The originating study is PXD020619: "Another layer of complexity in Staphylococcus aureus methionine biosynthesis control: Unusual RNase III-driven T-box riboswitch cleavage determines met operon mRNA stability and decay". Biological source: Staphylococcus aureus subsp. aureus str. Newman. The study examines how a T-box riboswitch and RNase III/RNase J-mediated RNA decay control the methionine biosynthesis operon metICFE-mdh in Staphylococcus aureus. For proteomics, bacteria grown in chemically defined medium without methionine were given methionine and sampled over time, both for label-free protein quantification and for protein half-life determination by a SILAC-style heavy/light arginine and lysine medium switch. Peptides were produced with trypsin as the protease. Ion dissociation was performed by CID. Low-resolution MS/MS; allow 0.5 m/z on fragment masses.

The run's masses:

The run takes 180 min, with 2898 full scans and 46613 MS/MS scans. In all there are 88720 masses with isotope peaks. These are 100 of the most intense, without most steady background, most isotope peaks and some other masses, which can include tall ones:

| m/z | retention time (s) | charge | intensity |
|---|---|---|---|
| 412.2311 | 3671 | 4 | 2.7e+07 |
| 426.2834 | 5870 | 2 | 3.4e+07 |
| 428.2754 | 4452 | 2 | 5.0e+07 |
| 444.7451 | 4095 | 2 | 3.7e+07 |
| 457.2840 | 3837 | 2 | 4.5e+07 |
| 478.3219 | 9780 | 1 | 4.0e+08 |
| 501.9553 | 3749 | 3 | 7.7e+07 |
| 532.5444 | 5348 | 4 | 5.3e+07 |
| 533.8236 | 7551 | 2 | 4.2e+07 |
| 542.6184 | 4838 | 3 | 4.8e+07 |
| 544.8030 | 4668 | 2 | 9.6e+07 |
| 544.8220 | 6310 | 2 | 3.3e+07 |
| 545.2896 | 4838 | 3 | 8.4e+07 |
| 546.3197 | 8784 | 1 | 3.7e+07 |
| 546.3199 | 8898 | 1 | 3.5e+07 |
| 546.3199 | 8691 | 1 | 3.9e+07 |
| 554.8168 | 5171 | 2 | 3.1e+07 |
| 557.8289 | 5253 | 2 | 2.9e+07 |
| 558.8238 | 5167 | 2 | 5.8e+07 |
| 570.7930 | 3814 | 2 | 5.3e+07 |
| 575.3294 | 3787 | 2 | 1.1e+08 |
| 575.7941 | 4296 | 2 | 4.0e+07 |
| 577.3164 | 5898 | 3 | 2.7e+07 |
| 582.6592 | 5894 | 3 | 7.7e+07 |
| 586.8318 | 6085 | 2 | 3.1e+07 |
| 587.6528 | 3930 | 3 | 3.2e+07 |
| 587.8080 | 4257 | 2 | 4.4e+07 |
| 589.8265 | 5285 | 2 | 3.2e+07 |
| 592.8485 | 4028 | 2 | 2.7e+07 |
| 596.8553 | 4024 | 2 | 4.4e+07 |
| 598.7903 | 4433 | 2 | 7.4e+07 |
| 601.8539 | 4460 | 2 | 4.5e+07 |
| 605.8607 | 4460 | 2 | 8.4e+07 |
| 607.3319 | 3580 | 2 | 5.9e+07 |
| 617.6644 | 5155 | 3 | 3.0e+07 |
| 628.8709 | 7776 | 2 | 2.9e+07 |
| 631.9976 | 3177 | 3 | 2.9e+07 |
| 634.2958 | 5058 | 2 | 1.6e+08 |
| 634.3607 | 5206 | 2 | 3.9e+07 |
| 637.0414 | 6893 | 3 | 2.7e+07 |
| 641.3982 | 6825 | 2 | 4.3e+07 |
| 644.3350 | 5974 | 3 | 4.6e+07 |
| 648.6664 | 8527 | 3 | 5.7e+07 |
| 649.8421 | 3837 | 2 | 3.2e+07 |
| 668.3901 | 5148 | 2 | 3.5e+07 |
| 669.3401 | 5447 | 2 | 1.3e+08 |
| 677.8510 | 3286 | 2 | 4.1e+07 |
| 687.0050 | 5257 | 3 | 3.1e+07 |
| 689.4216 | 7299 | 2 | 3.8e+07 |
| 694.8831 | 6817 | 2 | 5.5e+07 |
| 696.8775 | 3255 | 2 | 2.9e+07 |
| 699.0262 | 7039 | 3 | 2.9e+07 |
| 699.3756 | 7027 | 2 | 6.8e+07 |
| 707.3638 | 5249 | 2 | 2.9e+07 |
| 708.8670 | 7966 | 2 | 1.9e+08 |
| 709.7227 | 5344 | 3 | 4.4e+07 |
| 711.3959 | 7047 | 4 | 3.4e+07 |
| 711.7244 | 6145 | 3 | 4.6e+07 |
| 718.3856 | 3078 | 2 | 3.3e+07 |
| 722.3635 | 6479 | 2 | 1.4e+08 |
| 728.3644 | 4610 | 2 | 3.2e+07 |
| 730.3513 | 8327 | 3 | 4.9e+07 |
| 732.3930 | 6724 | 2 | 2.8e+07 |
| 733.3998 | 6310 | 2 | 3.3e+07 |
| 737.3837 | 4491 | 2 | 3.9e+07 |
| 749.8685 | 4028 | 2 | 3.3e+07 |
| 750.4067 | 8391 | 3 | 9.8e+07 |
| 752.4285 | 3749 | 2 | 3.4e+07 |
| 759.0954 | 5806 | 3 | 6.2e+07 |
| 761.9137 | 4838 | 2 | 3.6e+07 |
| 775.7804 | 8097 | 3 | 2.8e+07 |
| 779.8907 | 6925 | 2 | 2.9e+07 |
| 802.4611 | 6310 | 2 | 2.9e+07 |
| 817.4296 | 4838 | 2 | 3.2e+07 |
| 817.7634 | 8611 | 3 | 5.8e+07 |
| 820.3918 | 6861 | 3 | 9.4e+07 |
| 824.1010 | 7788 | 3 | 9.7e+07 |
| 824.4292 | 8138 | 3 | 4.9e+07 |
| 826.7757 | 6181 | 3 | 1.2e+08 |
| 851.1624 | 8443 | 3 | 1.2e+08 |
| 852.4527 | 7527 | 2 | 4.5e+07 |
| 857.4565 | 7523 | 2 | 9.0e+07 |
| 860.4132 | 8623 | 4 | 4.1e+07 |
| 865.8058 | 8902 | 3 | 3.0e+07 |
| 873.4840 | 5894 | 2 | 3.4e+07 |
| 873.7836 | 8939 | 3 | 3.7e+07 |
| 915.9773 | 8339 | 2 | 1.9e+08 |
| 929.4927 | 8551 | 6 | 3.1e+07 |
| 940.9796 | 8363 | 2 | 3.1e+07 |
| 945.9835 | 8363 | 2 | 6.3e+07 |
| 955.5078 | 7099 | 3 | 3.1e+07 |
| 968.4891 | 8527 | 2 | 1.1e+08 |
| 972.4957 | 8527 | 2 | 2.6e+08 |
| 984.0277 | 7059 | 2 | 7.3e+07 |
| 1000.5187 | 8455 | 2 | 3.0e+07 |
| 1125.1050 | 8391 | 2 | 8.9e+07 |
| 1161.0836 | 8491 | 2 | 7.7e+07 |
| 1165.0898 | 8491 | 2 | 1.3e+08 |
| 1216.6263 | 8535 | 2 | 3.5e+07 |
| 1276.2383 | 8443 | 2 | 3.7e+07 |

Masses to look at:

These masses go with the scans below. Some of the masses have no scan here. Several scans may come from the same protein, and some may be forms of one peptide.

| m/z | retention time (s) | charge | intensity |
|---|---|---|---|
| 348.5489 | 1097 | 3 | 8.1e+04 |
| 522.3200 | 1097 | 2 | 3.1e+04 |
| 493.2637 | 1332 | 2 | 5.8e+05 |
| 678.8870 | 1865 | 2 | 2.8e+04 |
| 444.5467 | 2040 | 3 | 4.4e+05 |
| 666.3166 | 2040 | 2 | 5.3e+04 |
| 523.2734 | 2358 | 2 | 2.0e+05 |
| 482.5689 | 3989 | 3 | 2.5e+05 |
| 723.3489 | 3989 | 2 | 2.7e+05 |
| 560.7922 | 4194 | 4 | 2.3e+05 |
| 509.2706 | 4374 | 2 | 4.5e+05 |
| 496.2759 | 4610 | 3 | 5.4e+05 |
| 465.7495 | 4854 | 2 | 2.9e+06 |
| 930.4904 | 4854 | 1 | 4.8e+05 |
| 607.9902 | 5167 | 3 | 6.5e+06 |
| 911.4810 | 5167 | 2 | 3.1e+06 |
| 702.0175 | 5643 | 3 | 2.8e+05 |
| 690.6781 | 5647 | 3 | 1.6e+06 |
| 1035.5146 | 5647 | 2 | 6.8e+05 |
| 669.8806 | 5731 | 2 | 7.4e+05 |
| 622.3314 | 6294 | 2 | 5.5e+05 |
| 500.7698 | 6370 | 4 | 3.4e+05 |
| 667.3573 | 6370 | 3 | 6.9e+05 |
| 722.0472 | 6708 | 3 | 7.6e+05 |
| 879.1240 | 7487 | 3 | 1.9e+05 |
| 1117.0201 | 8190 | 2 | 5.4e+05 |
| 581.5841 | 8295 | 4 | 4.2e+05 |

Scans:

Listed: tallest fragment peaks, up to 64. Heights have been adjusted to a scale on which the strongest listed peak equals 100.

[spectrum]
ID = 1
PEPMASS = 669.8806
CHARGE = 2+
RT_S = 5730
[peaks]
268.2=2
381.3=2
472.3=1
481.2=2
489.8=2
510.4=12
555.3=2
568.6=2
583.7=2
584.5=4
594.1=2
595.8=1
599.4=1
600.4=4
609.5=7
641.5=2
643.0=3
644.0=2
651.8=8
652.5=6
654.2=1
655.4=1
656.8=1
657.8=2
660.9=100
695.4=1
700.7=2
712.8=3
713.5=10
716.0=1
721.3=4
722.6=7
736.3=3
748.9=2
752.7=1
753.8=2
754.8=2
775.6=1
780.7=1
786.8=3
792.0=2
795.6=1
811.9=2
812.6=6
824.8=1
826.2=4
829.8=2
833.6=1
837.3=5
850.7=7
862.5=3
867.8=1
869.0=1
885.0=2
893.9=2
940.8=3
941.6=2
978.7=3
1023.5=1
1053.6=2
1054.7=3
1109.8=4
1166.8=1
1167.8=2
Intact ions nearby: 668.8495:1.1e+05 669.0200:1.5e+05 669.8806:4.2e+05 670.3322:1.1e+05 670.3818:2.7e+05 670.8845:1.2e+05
Interpreted peaks: y3+ 381.3, y4+ 510.4, y5+ 609.5, y6+ 722.6, y7+ 850.7, y8+ 978.7, y9+ 1109.8, b5-NH3+ 600.4, b6-NH3+ 713.5, b7-NH3+ 812.6, b9-NH3+ 1054.7, b10-NH3+ 1167.8, prec-H2O++ 660.9
Shortlist:
#1 QTMQQLVEIIK[Label:13C(6)15N(2)], probability 0.99

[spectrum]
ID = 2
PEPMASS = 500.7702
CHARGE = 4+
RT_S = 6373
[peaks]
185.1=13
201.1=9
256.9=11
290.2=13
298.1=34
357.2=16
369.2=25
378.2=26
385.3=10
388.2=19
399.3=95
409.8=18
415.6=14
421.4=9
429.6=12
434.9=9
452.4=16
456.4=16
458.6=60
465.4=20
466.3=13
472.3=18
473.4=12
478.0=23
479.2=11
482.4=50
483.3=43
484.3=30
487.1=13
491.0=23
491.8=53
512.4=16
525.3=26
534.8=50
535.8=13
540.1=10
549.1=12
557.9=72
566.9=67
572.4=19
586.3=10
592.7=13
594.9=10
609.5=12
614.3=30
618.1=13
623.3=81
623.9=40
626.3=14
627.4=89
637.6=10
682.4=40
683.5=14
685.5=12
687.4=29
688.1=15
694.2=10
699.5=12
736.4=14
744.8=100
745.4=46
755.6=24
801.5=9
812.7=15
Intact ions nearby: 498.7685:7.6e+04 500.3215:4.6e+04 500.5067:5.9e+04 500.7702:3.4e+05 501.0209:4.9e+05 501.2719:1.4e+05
Interpreted peaks: y1+ 185.1, y3+ 399.3, y4+ 512.4, y5+ 627.4, y6+ 755.6, b4+ 421.4, b10++ 566.9, b11++ 623.3, b12++ 687.4, b12+++ 458.6, b13++ 744.8, b14++ 801.5, b14+++ 534.8
Shortlist:
#1 LHLGHAWDTTLQDIITR[Label:13C(6)15N(4)], probability 0.99

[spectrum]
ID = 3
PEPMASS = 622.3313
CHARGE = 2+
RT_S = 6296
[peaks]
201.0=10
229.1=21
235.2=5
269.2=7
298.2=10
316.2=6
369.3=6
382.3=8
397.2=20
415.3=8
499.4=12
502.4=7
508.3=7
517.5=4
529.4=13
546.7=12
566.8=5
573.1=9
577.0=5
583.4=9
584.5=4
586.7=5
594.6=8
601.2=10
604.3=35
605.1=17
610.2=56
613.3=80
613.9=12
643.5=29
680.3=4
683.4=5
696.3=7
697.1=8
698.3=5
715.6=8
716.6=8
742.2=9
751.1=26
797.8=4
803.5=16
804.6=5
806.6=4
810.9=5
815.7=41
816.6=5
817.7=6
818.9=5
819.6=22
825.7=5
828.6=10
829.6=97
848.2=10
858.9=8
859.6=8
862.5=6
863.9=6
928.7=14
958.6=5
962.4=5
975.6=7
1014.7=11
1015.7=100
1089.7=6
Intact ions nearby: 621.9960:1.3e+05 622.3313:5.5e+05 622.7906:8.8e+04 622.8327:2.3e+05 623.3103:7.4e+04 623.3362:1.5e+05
Interpreted peaks: y2+ 269.2, y3+ 382.3, y4+ 529.4, y5+ 643.5, y6+ 829.6, y7+ 928.7, y8+ 1015.7, y9++ 573.1, b2+ 229.1, b3+ 316.2, b4+ 415.3, b7+ 862.5, b8+ 975.6, b9+ 1089.7, y8-H2O++ 499.4, b3-H2O+ 298.2, b4-H2O+ 397.2, b5-H2O+ 583.4, b8-NH3+ 958.6, prec-H2O++ 613.3, b5-H2O+ 13C 584.5
Shortlist:
#1 VESVWNFINK[Label:13C(6)15N(2)], probability 0.99

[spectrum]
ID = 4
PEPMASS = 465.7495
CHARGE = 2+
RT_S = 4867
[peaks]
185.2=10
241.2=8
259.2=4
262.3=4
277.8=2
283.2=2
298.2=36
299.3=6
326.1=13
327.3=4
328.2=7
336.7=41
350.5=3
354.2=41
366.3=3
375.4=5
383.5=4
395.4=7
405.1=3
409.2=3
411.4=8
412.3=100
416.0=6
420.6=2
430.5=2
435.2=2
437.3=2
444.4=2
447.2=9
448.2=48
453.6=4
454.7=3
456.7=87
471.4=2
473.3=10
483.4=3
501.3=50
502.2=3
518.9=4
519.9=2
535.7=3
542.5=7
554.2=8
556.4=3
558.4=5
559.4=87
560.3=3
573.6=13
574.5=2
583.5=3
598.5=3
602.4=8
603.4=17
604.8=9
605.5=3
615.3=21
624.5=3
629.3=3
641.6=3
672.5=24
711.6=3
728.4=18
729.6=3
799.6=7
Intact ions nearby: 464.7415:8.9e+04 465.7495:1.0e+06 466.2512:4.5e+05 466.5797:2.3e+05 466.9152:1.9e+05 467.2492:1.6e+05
Interpreted peaks: y1+ 185.2, y2+ 298.2, y3+ 412.3, y4+ 559.4, y5+ 672.5, y5++ 336.7, b2+ 259.2, b2-H2O+ 241.2, b3-H2O+ 354.2, b4-H2O+ 501.3, b5-H2O+ 615.3, b6-H2O+ 728.4, prec-H2O++ 456.7, b4-H2O+ 13C 502.2, y4+ 13C 560.3, b6-H2O+ 13C 729.6
Shortlist:
#1 EELFNLR[Label:13C(6)15N(4)], probability 0.99

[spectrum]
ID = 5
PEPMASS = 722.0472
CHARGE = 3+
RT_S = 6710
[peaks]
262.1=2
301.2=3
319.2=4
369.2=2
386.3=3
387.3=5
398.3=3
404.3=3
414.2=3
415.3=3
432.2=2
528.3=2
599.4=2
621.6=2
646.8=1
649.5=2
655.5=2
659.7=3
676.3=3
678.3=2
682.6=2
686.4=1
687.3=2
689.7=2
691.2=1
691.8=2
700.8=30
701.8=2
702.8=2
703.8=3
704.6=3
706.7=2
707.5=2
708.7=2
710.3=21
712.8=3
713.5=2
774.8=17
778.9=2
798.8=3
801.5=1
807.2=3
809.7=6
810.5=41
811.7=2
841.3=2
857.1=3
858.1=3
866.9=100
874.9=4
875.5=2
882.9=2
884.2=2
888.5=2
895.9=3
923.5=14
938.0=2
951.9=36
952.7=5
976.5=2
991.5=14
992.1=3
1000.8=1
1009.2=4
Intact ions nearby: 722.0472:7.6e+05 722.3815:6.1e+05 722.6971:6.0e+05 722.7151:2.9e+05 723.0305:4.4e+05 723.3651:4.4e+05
Interpreted peaks: y3+ 398.3, y14++ 774.8, y15++ 810.5, y16++ 866.9, y17++ 923.5, y18++ 951.9, y19++ 1009.2, b3+ 319.2, b4+ 432.2, b3-H2O+ 301.2, b4-H2O+ 414.2, b5-NH3+ 528.3
Shortlist:
#1 FNGILATEGAEVLEAK[Label:13C(6)15N(2)]DWGK[Label:13C(6)15N(2)], probability 0.99

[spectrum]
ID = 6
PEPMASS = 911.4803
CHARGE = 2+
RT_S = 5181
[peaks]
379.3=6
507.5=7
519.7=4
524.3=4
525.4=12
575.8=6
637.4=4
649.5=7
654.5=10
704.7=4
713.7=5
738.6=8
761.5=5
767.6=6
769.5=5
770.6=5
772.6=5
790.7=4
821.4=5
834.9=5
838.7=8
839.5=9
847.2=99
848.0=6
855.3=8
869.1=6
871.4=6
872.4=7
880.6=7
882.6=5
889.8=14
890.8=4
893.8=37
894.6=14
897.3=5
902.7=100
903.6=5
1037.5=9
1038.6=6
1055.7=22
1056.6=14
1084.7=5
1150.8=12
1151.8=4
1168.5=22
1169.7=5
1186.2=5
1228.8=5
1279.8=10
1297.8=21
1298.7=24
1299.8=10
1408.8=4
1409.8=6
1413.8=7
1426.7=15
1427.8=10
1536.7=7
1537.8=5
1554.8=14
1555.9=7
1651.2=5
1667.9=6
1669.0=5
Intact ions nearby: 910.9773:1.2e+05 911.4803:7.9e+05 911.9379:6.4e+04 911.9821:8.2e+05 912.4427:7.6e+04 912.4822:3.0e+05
Interpreted peaks: y4+ 525.4, y5+ 654.5, y6+ 767.6, y9+ 1084.7, y11+ 1298.7, y12+ 1413.8, y13++ 790.7, y14++ 847.2, b4+ 524.3, b6+ 738.6, b7+ 839.5, b9+ 1055.7, b11+ 1297.8, b12+ 1426.7, b13+ 1554.8, b14+ 1667.9, y3-NH3+ 379.3, b7-H2O+ 821.4, b9-H2O+ 1037.5, b10-H2O+ 1150.8, b11-H2O+ 1279.8, b12-H2O+ 1408.8, b12-NH3+ 1409.8, b13-H2O+ 1536.7, b10+ or y10-NH3+ 1168.5, prec-H2O++ 902.7, b9+ 13C 1056.6, y11+ 13C 1299.8, b12+ 13C 1427.8, b13+ 13C 1555.9, b14+ 13C 1669.0
Shortlist:
#1 EIR[Label:13C(6)15N(4)]DLTTSEIEEQIK[Label:13C(6)15N(2)], probability 0.99

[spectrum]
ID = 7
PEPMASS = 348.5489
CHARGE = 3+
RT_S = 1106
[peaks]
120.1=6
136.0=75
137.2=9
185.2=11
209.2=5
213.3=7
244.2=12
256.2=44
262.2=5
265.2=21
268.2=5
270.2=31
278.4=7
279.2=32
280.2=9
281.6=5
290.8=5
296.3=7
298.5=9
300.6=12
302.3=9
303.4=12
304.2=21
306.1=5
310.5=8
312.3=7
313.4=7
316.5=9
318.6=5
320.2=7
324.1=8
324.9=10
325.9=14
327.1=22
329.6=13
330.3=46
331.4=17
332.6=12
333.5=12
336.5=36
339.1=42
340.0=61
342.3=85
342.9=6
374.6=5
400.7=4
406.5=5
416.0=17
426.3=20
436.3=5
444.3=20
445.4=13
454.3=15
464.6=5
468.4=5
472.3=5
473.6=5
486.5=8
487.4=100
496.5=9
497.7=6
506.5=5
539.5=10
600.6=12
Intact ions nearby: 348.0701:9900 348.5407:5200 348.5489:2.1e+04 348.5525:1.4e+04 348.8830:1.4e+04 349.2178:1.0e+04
Interpreted peaks: y4+ 340.0, y5+ 487.4, y5++ 244.2, y6+ 600.6, y9++ 454.3, b4+ 444.3, b5++ 279.2, y2-NH3+ 209.2, y3-H2O+ 265.2, b4-H2O+ 426.3, imm(F) 120.1
Shortlist:
#1 K[Label:13C(6)15N(2)]AHVIFGGAK[Label:13C(6)15N(2)], probability 0.95

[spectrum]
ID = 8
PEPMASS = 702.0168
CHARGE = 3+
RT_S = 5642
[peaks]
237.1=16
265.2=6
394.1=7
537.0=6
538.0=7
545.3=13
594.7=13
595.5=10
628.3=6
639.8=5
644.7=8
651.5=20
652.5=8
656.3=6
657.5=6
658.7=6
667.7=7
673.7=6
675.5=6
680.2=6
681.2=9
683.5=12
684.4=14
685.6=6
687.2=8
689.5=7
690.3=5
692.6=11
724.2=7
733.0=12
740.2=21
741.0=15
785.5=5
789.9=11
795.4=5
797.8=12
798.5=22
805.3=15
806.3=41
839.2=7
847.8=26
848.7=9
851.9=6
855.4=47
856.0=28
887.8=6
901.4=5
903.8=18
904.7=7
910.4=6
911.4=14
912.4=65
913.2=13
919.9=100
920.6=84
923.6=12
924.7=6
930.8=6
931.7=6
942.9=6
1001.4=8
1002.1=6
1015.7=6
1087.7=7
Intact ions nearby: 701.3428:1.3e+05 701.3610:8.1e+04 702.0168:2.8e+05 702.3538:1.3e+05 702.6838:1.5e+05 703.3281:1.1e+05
Interpreted peaks: y8+ 923.6, y9++ 545.3, y10++ 594.7, y11++ 651.5, y12++ 733.0, y13++ 806.3, y14++ 856.0, y15++ 920.6, y16++ 1002.1, b2+ 265.2, b3+ 394.1, b10++ 639.8, a2+ 237.1, y8+ 13C 924.7
Shortlist:
#1 TYEVM[Oxidation]YIVR[Label:13C(6)15N(4)]PNIEEDAK[Label:13C(6)15N(2)], probability 0.99

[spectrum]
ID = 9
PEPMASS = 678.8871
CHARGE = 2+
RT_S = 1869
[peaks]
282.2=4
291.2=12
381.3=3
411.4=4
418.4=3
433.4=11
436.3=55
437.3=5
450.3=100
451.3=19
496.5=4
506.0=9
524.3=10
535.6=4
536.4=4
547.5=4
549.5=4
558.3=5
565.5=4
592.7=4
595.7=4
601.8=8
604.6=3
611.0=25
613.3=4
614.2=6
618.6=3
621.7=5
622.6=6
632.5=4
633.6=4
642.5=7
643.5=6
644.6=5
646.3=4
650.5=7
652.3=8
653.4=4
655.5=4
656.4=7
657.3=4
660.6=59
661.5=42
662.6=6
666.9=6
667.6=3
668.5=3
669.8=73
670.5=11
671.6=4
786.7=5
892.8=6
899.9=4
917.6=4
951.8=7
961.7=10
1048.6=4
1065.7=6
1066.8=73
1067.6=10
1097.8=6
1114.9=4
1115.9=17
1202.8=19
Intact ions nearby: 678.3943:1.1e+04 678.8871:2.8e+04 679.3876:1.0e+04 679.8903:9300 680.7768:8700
Interpreted peaks: y6+ 786.7, y7+ 899.9, y7++ 450.3, y9+ 1115.9, y10++ 622.6, b8+ 951.8, b9+ 1066.8, b10+ 1202.8, y8-H2O++ 506.0, y9-H2O+ 1097.8, b6-H2O+ 668.5, prec-H2O++ 669.8, b9+ 13C 1067.6
Shortlist:
#1 LQSELDR[Label:13C(6)15N(4)]VDK[Label:13C(6)15N(2)]K[Label:13C(6)15N(2)], probability 0.99

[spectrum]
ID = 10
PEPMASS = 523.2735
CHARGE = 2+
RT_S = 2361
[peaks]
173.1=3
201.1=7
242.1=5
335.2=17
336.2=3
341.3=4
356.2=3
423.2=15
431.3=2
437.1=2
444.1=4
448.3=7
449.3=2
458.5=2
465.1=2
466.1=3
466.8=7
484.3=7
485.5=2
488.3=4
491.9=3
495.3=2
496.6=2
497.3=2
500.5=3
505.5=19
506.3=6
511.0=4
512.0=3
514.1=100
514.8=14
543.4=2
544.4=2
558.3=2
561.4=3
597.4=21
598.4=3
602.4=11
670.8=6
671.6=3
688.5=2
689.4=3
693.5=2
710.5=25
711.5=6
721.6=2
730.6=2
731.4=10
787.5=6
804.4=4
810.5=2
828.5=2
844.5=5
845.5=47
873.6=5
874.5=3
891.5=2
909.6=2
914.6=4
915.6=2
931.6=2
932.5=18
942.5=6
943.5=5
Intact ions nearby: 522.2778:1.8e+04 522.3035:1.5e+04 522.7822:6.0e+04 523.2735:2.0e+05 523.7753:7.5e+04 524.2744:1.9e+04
Interpreted peaks: y2+ 242.1, y3+ 341.3, y4+ 488.3, y5+ 602.4, y6+ 731.4, y7+ 845.5, y7++ 423.2, y8+ 932.5, b2+ 201.1, b5+ 558.3, b7+ 804.4, b8+ 891.5, y7-NH3+ 828.5, b7-NH3+ 787.5, a2+ 173.1, prec-H2O++ 514.1
Shortlist:
#1 LSNENFVSK[Label:13C(6)15N(2)], probability 0.99

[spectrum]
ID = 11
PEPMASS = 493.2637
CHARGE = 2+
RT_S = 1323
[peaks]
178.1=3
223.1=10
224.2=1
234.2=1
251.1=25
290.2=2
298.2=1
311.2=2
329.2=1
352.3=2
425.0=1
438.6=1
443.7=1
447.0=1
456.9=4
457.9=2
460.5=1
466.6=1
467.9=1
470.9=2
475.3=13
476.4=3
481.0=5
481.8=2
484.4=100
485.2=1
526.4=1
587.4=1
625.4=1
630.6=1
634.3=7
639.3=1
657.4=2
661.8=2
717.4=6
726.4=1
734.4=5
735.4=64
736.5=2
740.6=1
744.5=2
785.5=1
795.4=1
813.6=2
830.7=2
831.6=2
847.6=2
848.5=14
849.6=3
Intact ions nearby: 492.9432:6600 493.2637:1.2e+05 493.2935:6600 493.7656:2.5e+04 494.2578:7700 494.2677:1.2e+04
Interpreted peaks: y6+ 634.3, y7+ 735.4, y8+ 848.5, b2+ 251.1, y7-H2O+ 717.4, a2+ 223.1, prec-H2O++ 484.4, y7+ 13C 736.5, y8+ 13C 849.6
Shortlist:
#1 HLTGTFSSK[Label:13C(6)15N(2)], probability 0.99

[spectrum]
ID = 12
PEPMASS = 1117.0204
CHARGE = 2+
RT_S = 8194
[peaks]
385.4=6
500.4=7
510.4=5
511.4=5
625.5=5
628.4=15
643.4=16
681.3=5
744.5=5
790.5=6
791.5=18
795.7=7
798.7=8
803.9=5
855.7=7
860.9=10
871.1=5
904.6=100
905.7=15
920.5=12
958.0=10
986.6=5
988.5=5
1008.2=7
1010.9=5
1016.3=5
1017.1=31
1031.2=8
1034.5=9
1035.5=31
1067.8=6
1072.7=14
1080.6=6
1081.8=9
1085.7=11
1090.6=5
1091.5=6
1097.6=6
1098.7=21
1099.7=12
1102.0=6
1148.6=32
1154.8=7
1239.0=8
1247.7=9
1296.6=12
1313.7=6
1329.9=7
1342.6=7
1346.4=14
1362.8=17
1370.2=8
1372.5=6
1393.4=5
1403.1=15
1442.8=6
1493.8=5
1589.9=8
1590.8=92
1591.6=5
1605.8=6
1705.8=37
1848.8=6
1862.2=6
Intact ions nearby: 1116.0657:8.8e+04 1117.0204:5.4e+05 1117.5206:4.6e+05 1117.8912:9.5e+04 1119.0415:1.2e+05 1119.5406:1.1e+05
Interpreted peaks: y3+ 385.4, y6+ 628.4, y7+ 791.5, y8+ 920.5, y9+ 1035.5, y10+ 1148.6, y11+ 1247.7, y12+ 1362.8, y13+ 1493.8, y14+ 1590.8, y15+ 1705.8, y18++ 988.5, y19++ 1017.1, b7+ 643.4, b10+ 986.6, b11+ 1085.7, b13+ 1313.7, b14+ 1442.8, b15+ 1605.8, b18+ 1848.8, b6-H2O+ 510.4, b7-H2O+ 625.5, b13-NH3+ 1296.6, y14+ 13C 1591.6
Shortlist:
#1 SLGNGVDPMDVIDEYGADSLR[Label:13C(6)15N(4)], probability 0.99

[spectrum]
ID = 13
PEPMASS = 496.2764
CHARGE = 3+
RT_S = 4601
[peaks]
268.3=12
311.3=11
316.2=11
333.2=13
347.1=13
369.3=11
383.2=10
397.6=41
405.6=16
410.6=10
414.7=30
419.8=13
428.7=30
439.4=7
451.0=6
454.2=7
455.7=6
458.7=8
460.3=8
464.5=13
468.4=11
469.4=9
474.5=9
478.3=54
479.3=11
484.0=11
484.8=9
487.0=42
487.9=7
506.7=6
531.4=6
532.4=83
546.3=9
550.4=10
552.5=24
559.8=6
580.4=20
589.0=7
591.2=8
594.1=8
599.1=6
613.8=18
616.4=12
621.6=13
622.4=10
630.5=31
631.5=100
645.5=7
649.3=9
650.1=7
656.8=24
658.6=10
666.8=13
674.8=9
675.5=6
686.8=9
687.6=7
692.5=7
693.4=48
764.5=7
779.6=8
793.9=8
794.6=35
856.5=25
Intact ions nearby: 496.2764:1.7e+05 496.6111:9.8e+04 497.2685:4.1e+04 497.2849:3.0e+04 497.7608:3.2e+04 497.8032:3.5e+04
Interpreted peaks: y3+ 369.3, y4+ 532.4, y5+ 631.5, y6+ 794.6, y6++ 397.6, y10++ 589.0, b3+ 311.3, b6+ 580.4, b7+ 693.4, b8+ 856.5, b8++ 428.7, b9++ 478.3, b10++ 559.8, b11++ 616.4, b8-H2O++ 419.8
Shortlist:
#1 SSK[Label:13C(6)15N(2)]GPDLYVYLTK[Label:13C(6)15N(2)], probability 0.99

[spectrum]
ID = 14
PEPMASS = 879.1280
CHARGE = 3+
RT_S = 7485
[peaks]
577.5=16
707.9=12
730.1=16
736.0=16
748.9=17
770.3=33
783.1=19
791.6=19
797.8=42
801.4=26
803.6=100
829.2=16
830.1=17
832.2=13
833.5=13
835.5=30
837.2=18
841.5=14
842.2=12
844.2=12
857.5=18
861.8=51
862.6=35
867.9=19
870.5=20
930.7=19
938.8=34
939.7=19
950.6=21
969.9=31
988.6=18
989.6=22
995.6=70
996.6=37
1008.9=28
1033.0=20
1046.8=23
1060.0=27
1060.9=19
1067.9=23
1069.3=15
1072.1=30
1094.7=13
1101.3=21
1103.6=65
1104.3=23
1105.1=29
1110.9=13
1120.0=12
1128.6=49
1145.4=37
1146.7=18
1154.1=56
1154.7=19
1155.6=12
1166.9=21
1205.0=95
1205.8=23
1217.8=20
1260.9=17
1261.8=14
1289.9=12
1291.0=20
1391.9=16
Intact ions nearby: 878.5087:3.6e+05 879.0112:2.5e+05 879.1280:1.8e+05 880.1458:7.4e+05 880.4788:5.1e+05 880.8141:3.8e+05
Interpreted peaks: no assignments
Shortlist: unknown

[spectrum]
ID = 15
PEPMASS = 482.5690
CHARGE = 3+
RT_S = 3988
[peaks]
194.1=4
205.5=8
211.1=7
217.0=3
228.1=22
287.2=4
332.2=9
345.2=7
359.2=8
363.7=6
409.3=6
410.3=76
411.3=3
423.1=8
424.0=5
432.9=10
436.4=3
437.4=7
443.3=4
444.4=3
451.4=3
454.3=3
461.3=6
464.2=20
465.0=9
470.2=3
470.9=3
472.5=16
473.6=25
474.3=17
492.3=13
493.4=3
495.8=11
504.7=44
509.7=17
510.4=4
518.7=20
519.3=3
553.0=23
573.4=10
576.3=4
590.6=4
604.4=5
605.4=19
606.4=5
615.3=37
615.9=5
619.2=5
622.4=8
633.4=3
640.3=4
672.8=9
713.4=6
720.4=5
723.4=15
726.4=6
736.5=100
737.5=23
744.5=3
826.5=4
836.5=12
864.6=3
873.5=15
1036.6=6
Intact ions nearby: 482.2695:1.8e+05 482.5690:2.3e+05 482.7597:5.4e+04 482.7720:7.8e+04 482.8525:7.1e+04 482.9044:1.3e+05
Interpreted peaks: y3+ 410.3, y4+ 573.4, y5+ 720.4, y9++ 615.3, y10++ 672.8, b2+ 217.0, b3+ 332.2, b6+ 726.4, b6++ 363.7, b7+ 873.5, b7++ 437.4, b8+ 1036.6, b8++ 518.7, y3+ 13C 411.3
Shortlist:
#1 TDDR[Label:13C(6)15N(4)]IDFYPQR[Label:13C(6)15N(4)], probability 0.99

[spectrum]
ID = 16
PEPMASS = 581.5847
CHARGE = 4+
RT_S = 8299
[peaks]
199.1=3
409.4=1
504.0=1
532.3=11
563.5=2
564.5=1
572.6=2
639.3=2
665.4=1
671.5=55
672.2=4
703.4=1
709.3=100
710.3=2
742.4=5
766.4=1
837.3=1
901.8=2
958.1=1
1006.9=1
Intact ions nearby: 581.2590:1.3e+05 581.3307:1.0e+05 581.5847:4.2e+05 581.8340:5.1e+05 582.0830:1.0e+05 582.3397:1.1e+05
Interpreted peaks: y4+ 563.5, y15++ 901.8, y17+++ 671.5, y18+++ 709.3, y19+++ 742.4, b2+ 199.1, b4+ 409.4
Shortlist:
#1 VVLPLEGLIDMDK[Label:13C(6)15N(2)]EISR[Label:13C(6)15N(4)]LEK[Label:13C(6)15N(2)], probability 0.90

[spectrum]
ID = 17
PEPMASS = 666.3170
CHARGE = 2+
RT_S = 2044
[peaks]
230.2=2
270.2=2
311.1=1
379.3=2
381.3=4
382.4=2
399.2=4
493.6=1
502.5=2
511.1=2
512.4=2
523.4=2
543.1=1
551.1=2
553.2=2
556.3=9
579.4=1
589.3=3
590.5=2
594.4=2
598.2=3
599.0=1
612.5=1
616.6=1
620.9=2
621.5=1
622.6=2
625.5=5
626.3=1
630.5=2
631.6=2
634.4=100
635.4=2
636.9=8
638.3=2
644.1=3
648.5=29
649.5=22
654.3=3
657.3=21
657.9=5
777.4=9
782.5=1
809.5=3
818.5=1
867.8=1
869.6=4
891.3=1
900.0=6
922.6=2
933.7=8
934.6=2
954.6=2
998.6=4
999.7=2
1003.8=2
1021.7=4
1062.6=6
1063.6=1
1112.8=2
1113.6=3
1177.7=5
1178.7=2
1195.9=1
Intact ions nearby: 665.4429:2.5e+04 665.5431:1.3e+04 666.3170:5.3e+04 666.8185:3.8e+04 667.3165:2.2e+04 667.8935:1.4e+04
Interpreted peaks: y2+ 270.2, y3+ 399.2, y6+ 809.5, y7+ 922.6, y8+ 1021.7, b7+ 933.7, b8+ 1062.6, b9+ 1177.7, y3-H2O+ 381.3, y5-H2O+ 625.5, prec-H2O++ 657.3, b7+ 13C 934.6, b8+ 13C 1063.6, b9+ 13C 1178.7
Shortlist:
#1 YM[Oxidation]VIR[Label:13C(6)15N(4)]EDEDK[Label:13C(6)15N(2)], probability 0.99

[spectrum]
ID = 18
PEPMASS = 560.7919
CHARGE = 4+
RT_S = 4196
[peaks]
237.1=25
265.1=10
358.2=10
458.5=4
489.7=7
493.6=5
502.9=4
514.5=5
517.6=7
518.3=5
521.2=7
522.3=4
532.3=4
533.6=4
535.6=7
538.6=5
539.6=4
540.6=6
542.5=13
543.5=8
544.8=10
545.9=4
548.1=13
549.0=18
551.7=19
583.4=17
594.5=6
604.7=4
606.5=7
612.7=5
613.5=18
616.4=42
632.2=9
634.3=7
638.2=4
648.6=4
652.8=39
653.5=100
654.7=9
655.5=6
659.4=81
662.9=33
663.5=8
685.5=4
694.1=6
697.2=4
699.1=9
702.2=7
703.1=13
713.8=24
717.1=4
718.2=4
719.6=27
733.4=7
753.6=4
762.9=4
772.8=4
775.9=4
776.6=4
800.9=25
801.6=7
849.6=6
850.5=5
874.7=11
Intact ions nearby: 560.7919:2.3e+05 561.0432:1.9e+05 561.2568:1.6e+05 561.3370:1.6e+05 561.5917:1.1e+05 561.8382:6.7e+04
Against scan 8, this peptide measures about 136.11 Da heavier. Recurring here: scan 8's b2+. Shifted by that mass, divided by the ion's charge: that scan's y9++ to 613.5 (y10++ here), y10++ to 662.9 (y11++ here), y11++ to 719.6 (y12++ here), y12++ to 800.9 (y13++ here), y13++ to 874.7 (y14++ here).
Interpreted peaks: y10++ 613.5, y11++ 662.9, y12++ 719.6, y13++ 800.9, y14++ 874.7, y15+++ 616.4, y16+++ 659.4, y17+++ 713.8, b2+ 265.1, a2+ 237.1
Shortlist:
#1 TYEVM[Oxidation]YIVR[Label:13C(6)15N(4)]PNIEEDAK[Label:13C(6)15N(2)]K[Label:13C(6)15N(2)], probability 0.99

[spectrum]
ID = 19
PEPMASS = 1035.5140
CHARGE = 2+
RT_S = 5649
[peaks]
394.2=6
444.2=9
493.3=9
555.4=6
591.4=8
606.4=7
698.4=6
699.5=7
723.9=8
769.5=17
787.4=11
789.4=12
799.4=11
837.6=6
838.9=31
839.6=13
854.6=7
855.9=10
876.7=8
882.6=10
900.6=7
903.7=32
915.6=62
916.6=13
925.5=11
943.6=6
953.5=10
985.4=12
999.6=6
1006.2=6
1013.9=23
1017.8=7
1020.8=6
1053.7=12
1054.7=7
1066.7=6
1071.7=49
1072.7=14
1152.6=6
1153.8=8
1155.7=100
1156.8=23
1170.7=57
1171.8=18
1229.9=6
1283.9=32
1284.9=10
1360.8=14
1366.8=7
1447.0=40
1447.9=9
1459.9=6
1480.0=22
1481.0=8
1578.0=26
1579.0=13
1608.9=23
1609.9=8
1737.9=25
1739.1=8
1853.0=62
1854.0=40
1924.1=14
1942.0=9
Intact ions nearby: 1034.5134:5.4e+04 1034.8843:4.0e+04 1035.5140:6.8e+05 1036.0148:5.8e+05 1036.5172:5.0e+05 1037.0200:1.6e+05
Relative to scan 8, the neutral mass is about 34.02 Da lighter. Recurring here: that scan's b3+. Moved by the same mass, divided by the ion's charge: that scan's y13++ to 789.4, y14++ to 838.9, y15++ to 903.7, y16++ to 985.4.
Interpreted peaks: y5+ 591.4, y8+ 915.6, y9+ 1071.7, y10+ 1170.7, y11+ 1283.9, y12+ 1447.0, y12++ 723.9, y13+ 1578.0, y13++ 789.4, y14++ 838.9, y15++ 903.7, y16++ 985.4, b3+ 394.2, b4+ 493.3, b6+ 787.4, b7+ 900.6, b8+ 999.6, b9+ 1155.7, b11+ 1366.8, b12+ 1480.0, b13+ 1608.9, b14+ 1737.9, b15+ 1853.0, b16+ 1924.1, y4-H2O+ 444.2, y9-H2O+ 1053.7, y10-H2O+ 1152.6, y10-NH3+ 1153.8, b5-H2O+ 606.4, b6-H2O+ 769.5, b7-H2O+ 882.6, y8+ 13C 916.6, y9+ 13C 1072.7, b9+ 13C 1156.8, y10+ 13C 1171.8, y11+ 13C 1284.9, y12+ 13C 1447.9, b12+ 13C 1481.0, y13+ 13C 1579.0, b13+ 13C 1609.9, b14+ 13C 1739.1, b15+ 13C 1854.0
Shortlist:
#1 TYEVMYIVRPNIEEDAK, probability 0.99

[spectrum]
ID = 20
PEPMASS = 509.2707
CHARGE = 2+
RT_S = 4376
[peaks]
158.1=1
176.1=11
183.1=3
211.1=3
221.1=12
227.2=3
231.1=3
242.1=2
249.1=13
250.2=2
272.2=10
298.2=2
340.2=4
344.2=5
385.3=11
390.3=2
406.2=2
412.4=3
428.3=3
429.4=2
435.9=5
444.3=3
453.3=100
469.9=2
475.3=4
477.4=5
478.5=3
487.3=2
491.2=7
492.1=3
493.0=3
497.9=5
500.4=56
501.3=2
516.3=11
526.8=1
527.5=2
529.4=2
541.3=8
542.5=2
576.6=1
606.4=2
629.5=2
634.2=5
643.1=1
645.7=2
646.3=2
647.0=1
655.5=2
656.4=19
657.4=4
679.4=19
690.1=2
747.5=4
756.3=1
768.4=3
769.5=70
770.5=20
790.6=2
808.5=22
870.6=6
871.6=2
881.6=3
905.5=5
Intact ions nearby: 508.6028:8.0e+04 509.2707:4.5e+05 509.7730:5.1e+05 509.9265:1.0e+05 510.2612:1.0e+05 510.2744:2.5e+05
Interpreted peaks: y2+ 242.1, y4+ 412.4, y5+ 541.3, y6+ 656.4, y7+ 769.5, y7++ 385.3, y8+ 870.6, y8++ 435.9, b2+ 249.1, b4+ 477.4, b2-H2O+ 231.1, b3-H2O+ 344.2, a2+ 221.1, prec-H2O++ 500.4, y5+ 13C 542.5, y6+ 13C 657.4, y7+ 13C 770.5, y8+ 13C 871.6
Shortlist:
#1 FTLDEGLSK[Label:13C(6)15N(2)], probability 0.99

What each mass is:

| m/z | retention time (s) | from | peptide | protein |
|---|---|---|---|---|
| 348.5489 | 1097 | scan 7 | K[Label:13C(6)15N(2)]AHVIFGGAK[Label:13C(6)15N(2)] | Uncharacterized protein (A0A0H3K7H0) |
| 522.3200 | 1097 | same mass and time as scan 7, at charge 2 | K[Label:13C(6)15N(2)]AHVIFGGAK[Label:13C(6)15N(2)] | Uncharacterized protein (A0A0H3K7H0) |
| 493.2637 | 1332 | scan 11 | HLTGTFSSK[Label:13C(6)15N(2)] | Uncharacterized protein (A0A0H3K7H0) |
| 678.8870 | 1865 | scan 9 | LQSELDR[Label:13C(6)15N(4)]VDK[Label:13C(6)15N(2)]K[Label:13C(6)15N(2)] | valS |
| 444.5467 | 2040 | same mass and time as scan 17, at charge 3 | YM[Oxidation]VIR[Label:13C(6)15N(4)]EDEDK[Label:13C(6)15N(2)] | rpsF |
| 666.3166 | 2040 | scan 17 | YM[Oxidation]VIR[Label:13C(6)15N(4)]EDEDK[Label:13C(6)15N(2)] | rpsF |
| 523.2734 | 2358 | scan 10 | LSNENFVSK[Label:13C(6)15N(2)] | valS |
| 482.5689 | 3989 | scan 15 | TDDR[Label:13C(6)15N(4)]IDFYPQR[Label:13C(6)15N(4)] | valS |
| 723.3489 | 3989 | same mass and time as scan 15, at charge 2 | TDDR[Label:13C(6)15N(4)]IDFYPQR[Label:13C(6)15N(4)] | valS |
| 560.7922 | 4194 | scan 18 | TYEVM[Oxidation]YIVR[Label:13C(6)15N(4)]PNIEEDAK[Label:13C(6)15N(2)]K[Label:13C(6)15N(2)] | rpsF |
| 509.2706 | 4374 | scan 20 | FTLDEGLSK[Label:13C(6)15N(2)] | valS |
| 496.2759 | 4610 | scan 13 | SSK[Label:13C(6)15N(2)]GPDLYVYLTK[Label:13C(6)15N(2)] | Uncharacterized protein (A0A0H3K7H0) |
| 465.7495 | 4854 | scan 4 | EELFNLR[Label:13C(6)15N(4)] | rpmC |
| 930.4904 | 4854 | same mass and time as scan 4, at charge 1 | EELFNLR[Label:13C(6)15N(4)] | rpmC |
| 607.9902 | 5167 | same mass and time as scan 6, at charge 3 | EIR[Label:13C(6)15N(4)]DLTTSEIEEQIK[Label:13C(6)15N(2)] | rpmC |
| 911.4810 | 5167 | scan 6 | EIR[Label:13C(6)15N(4)]DLTTSEIEEQIK[Label:13C(6)15N(2)] | rpmC |
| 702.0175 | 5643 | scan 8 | TYEVM[Oxidation]YIVR[Label:13C(6)15N(4)]PNIEEDAK[Label:13C(6)15N(2)] | rpsF |
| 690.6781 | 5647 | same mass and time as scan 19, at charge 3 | TYEVMYIVRPNIEEDAK | rpsF |
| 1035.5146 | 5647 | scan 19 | TYEVMYIVRPNIEEDAK | rpsF |
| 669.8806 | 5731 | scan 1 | QTMQQLVEIIK[Label:13C(6)15N(2)] | valS |
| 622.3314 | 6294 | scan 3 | VESVWNFINK[Label:13C(6)15N(2)] | valS |
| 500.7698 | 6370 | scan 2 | LHLGHAWDTTLQDIITR[Label:13C(6)15N(4)] | valS |
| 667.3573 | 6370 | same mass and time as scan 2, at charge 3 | LHLGHAWDTTLQDIITR[Label:13C(6)15N(4)] | valS |
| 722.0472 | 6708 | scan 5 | FNGILATEGAEVLEAK[Label:13C(6)15N(2)]DWGK[Label:13C(6)15N(2)] | rpsF |
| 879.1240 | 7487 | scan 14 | unlabelled | - |
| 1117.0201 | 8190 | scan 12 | SLGNGVDPMDVIDEYGADSLR[Label:13C(6)15N(4)] | valS |
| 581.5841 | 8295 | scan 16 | VVLPLEGLIDMDK[Label:13C(6)15N(2)]EISR[Label:13C(6)15N(4)]LEK[Label:13C(6)15N(2)] | valS |

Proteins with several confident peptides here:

- Scans 1, 2, 3, 9, 10, 12, 15, 16 and 20: 9 peptides of Valine--tRNA ligase (valS, A6QHJ8). These scans cover residues 50-66, 144-152, 376-386, 524-544, 564-573, 721-731, 801-820 and 825-844 of its 876 residues.
- Scans 4 and 6: 2 peptides of Large ribosomal subunit protein uL29 (rpmC, P66172). These scans cover residues 5-19 and 23-29 of its 69 residues.
- Scans 5, 8, 17, 18 and 19: 4 peptides of Small ribosomal subunit protein bS6 (rpsF, A6QE47). These scans cover residues 3-20, 26-45 and 89-98 of its 98 residues.
- Scans 7, 11 and 13: 3 peptides of Uncharacterized protein (NWMN_0677, A0A0H3K7H0). These scans cover residues 51-59, 82-94 and 135-144 of its 146 residues.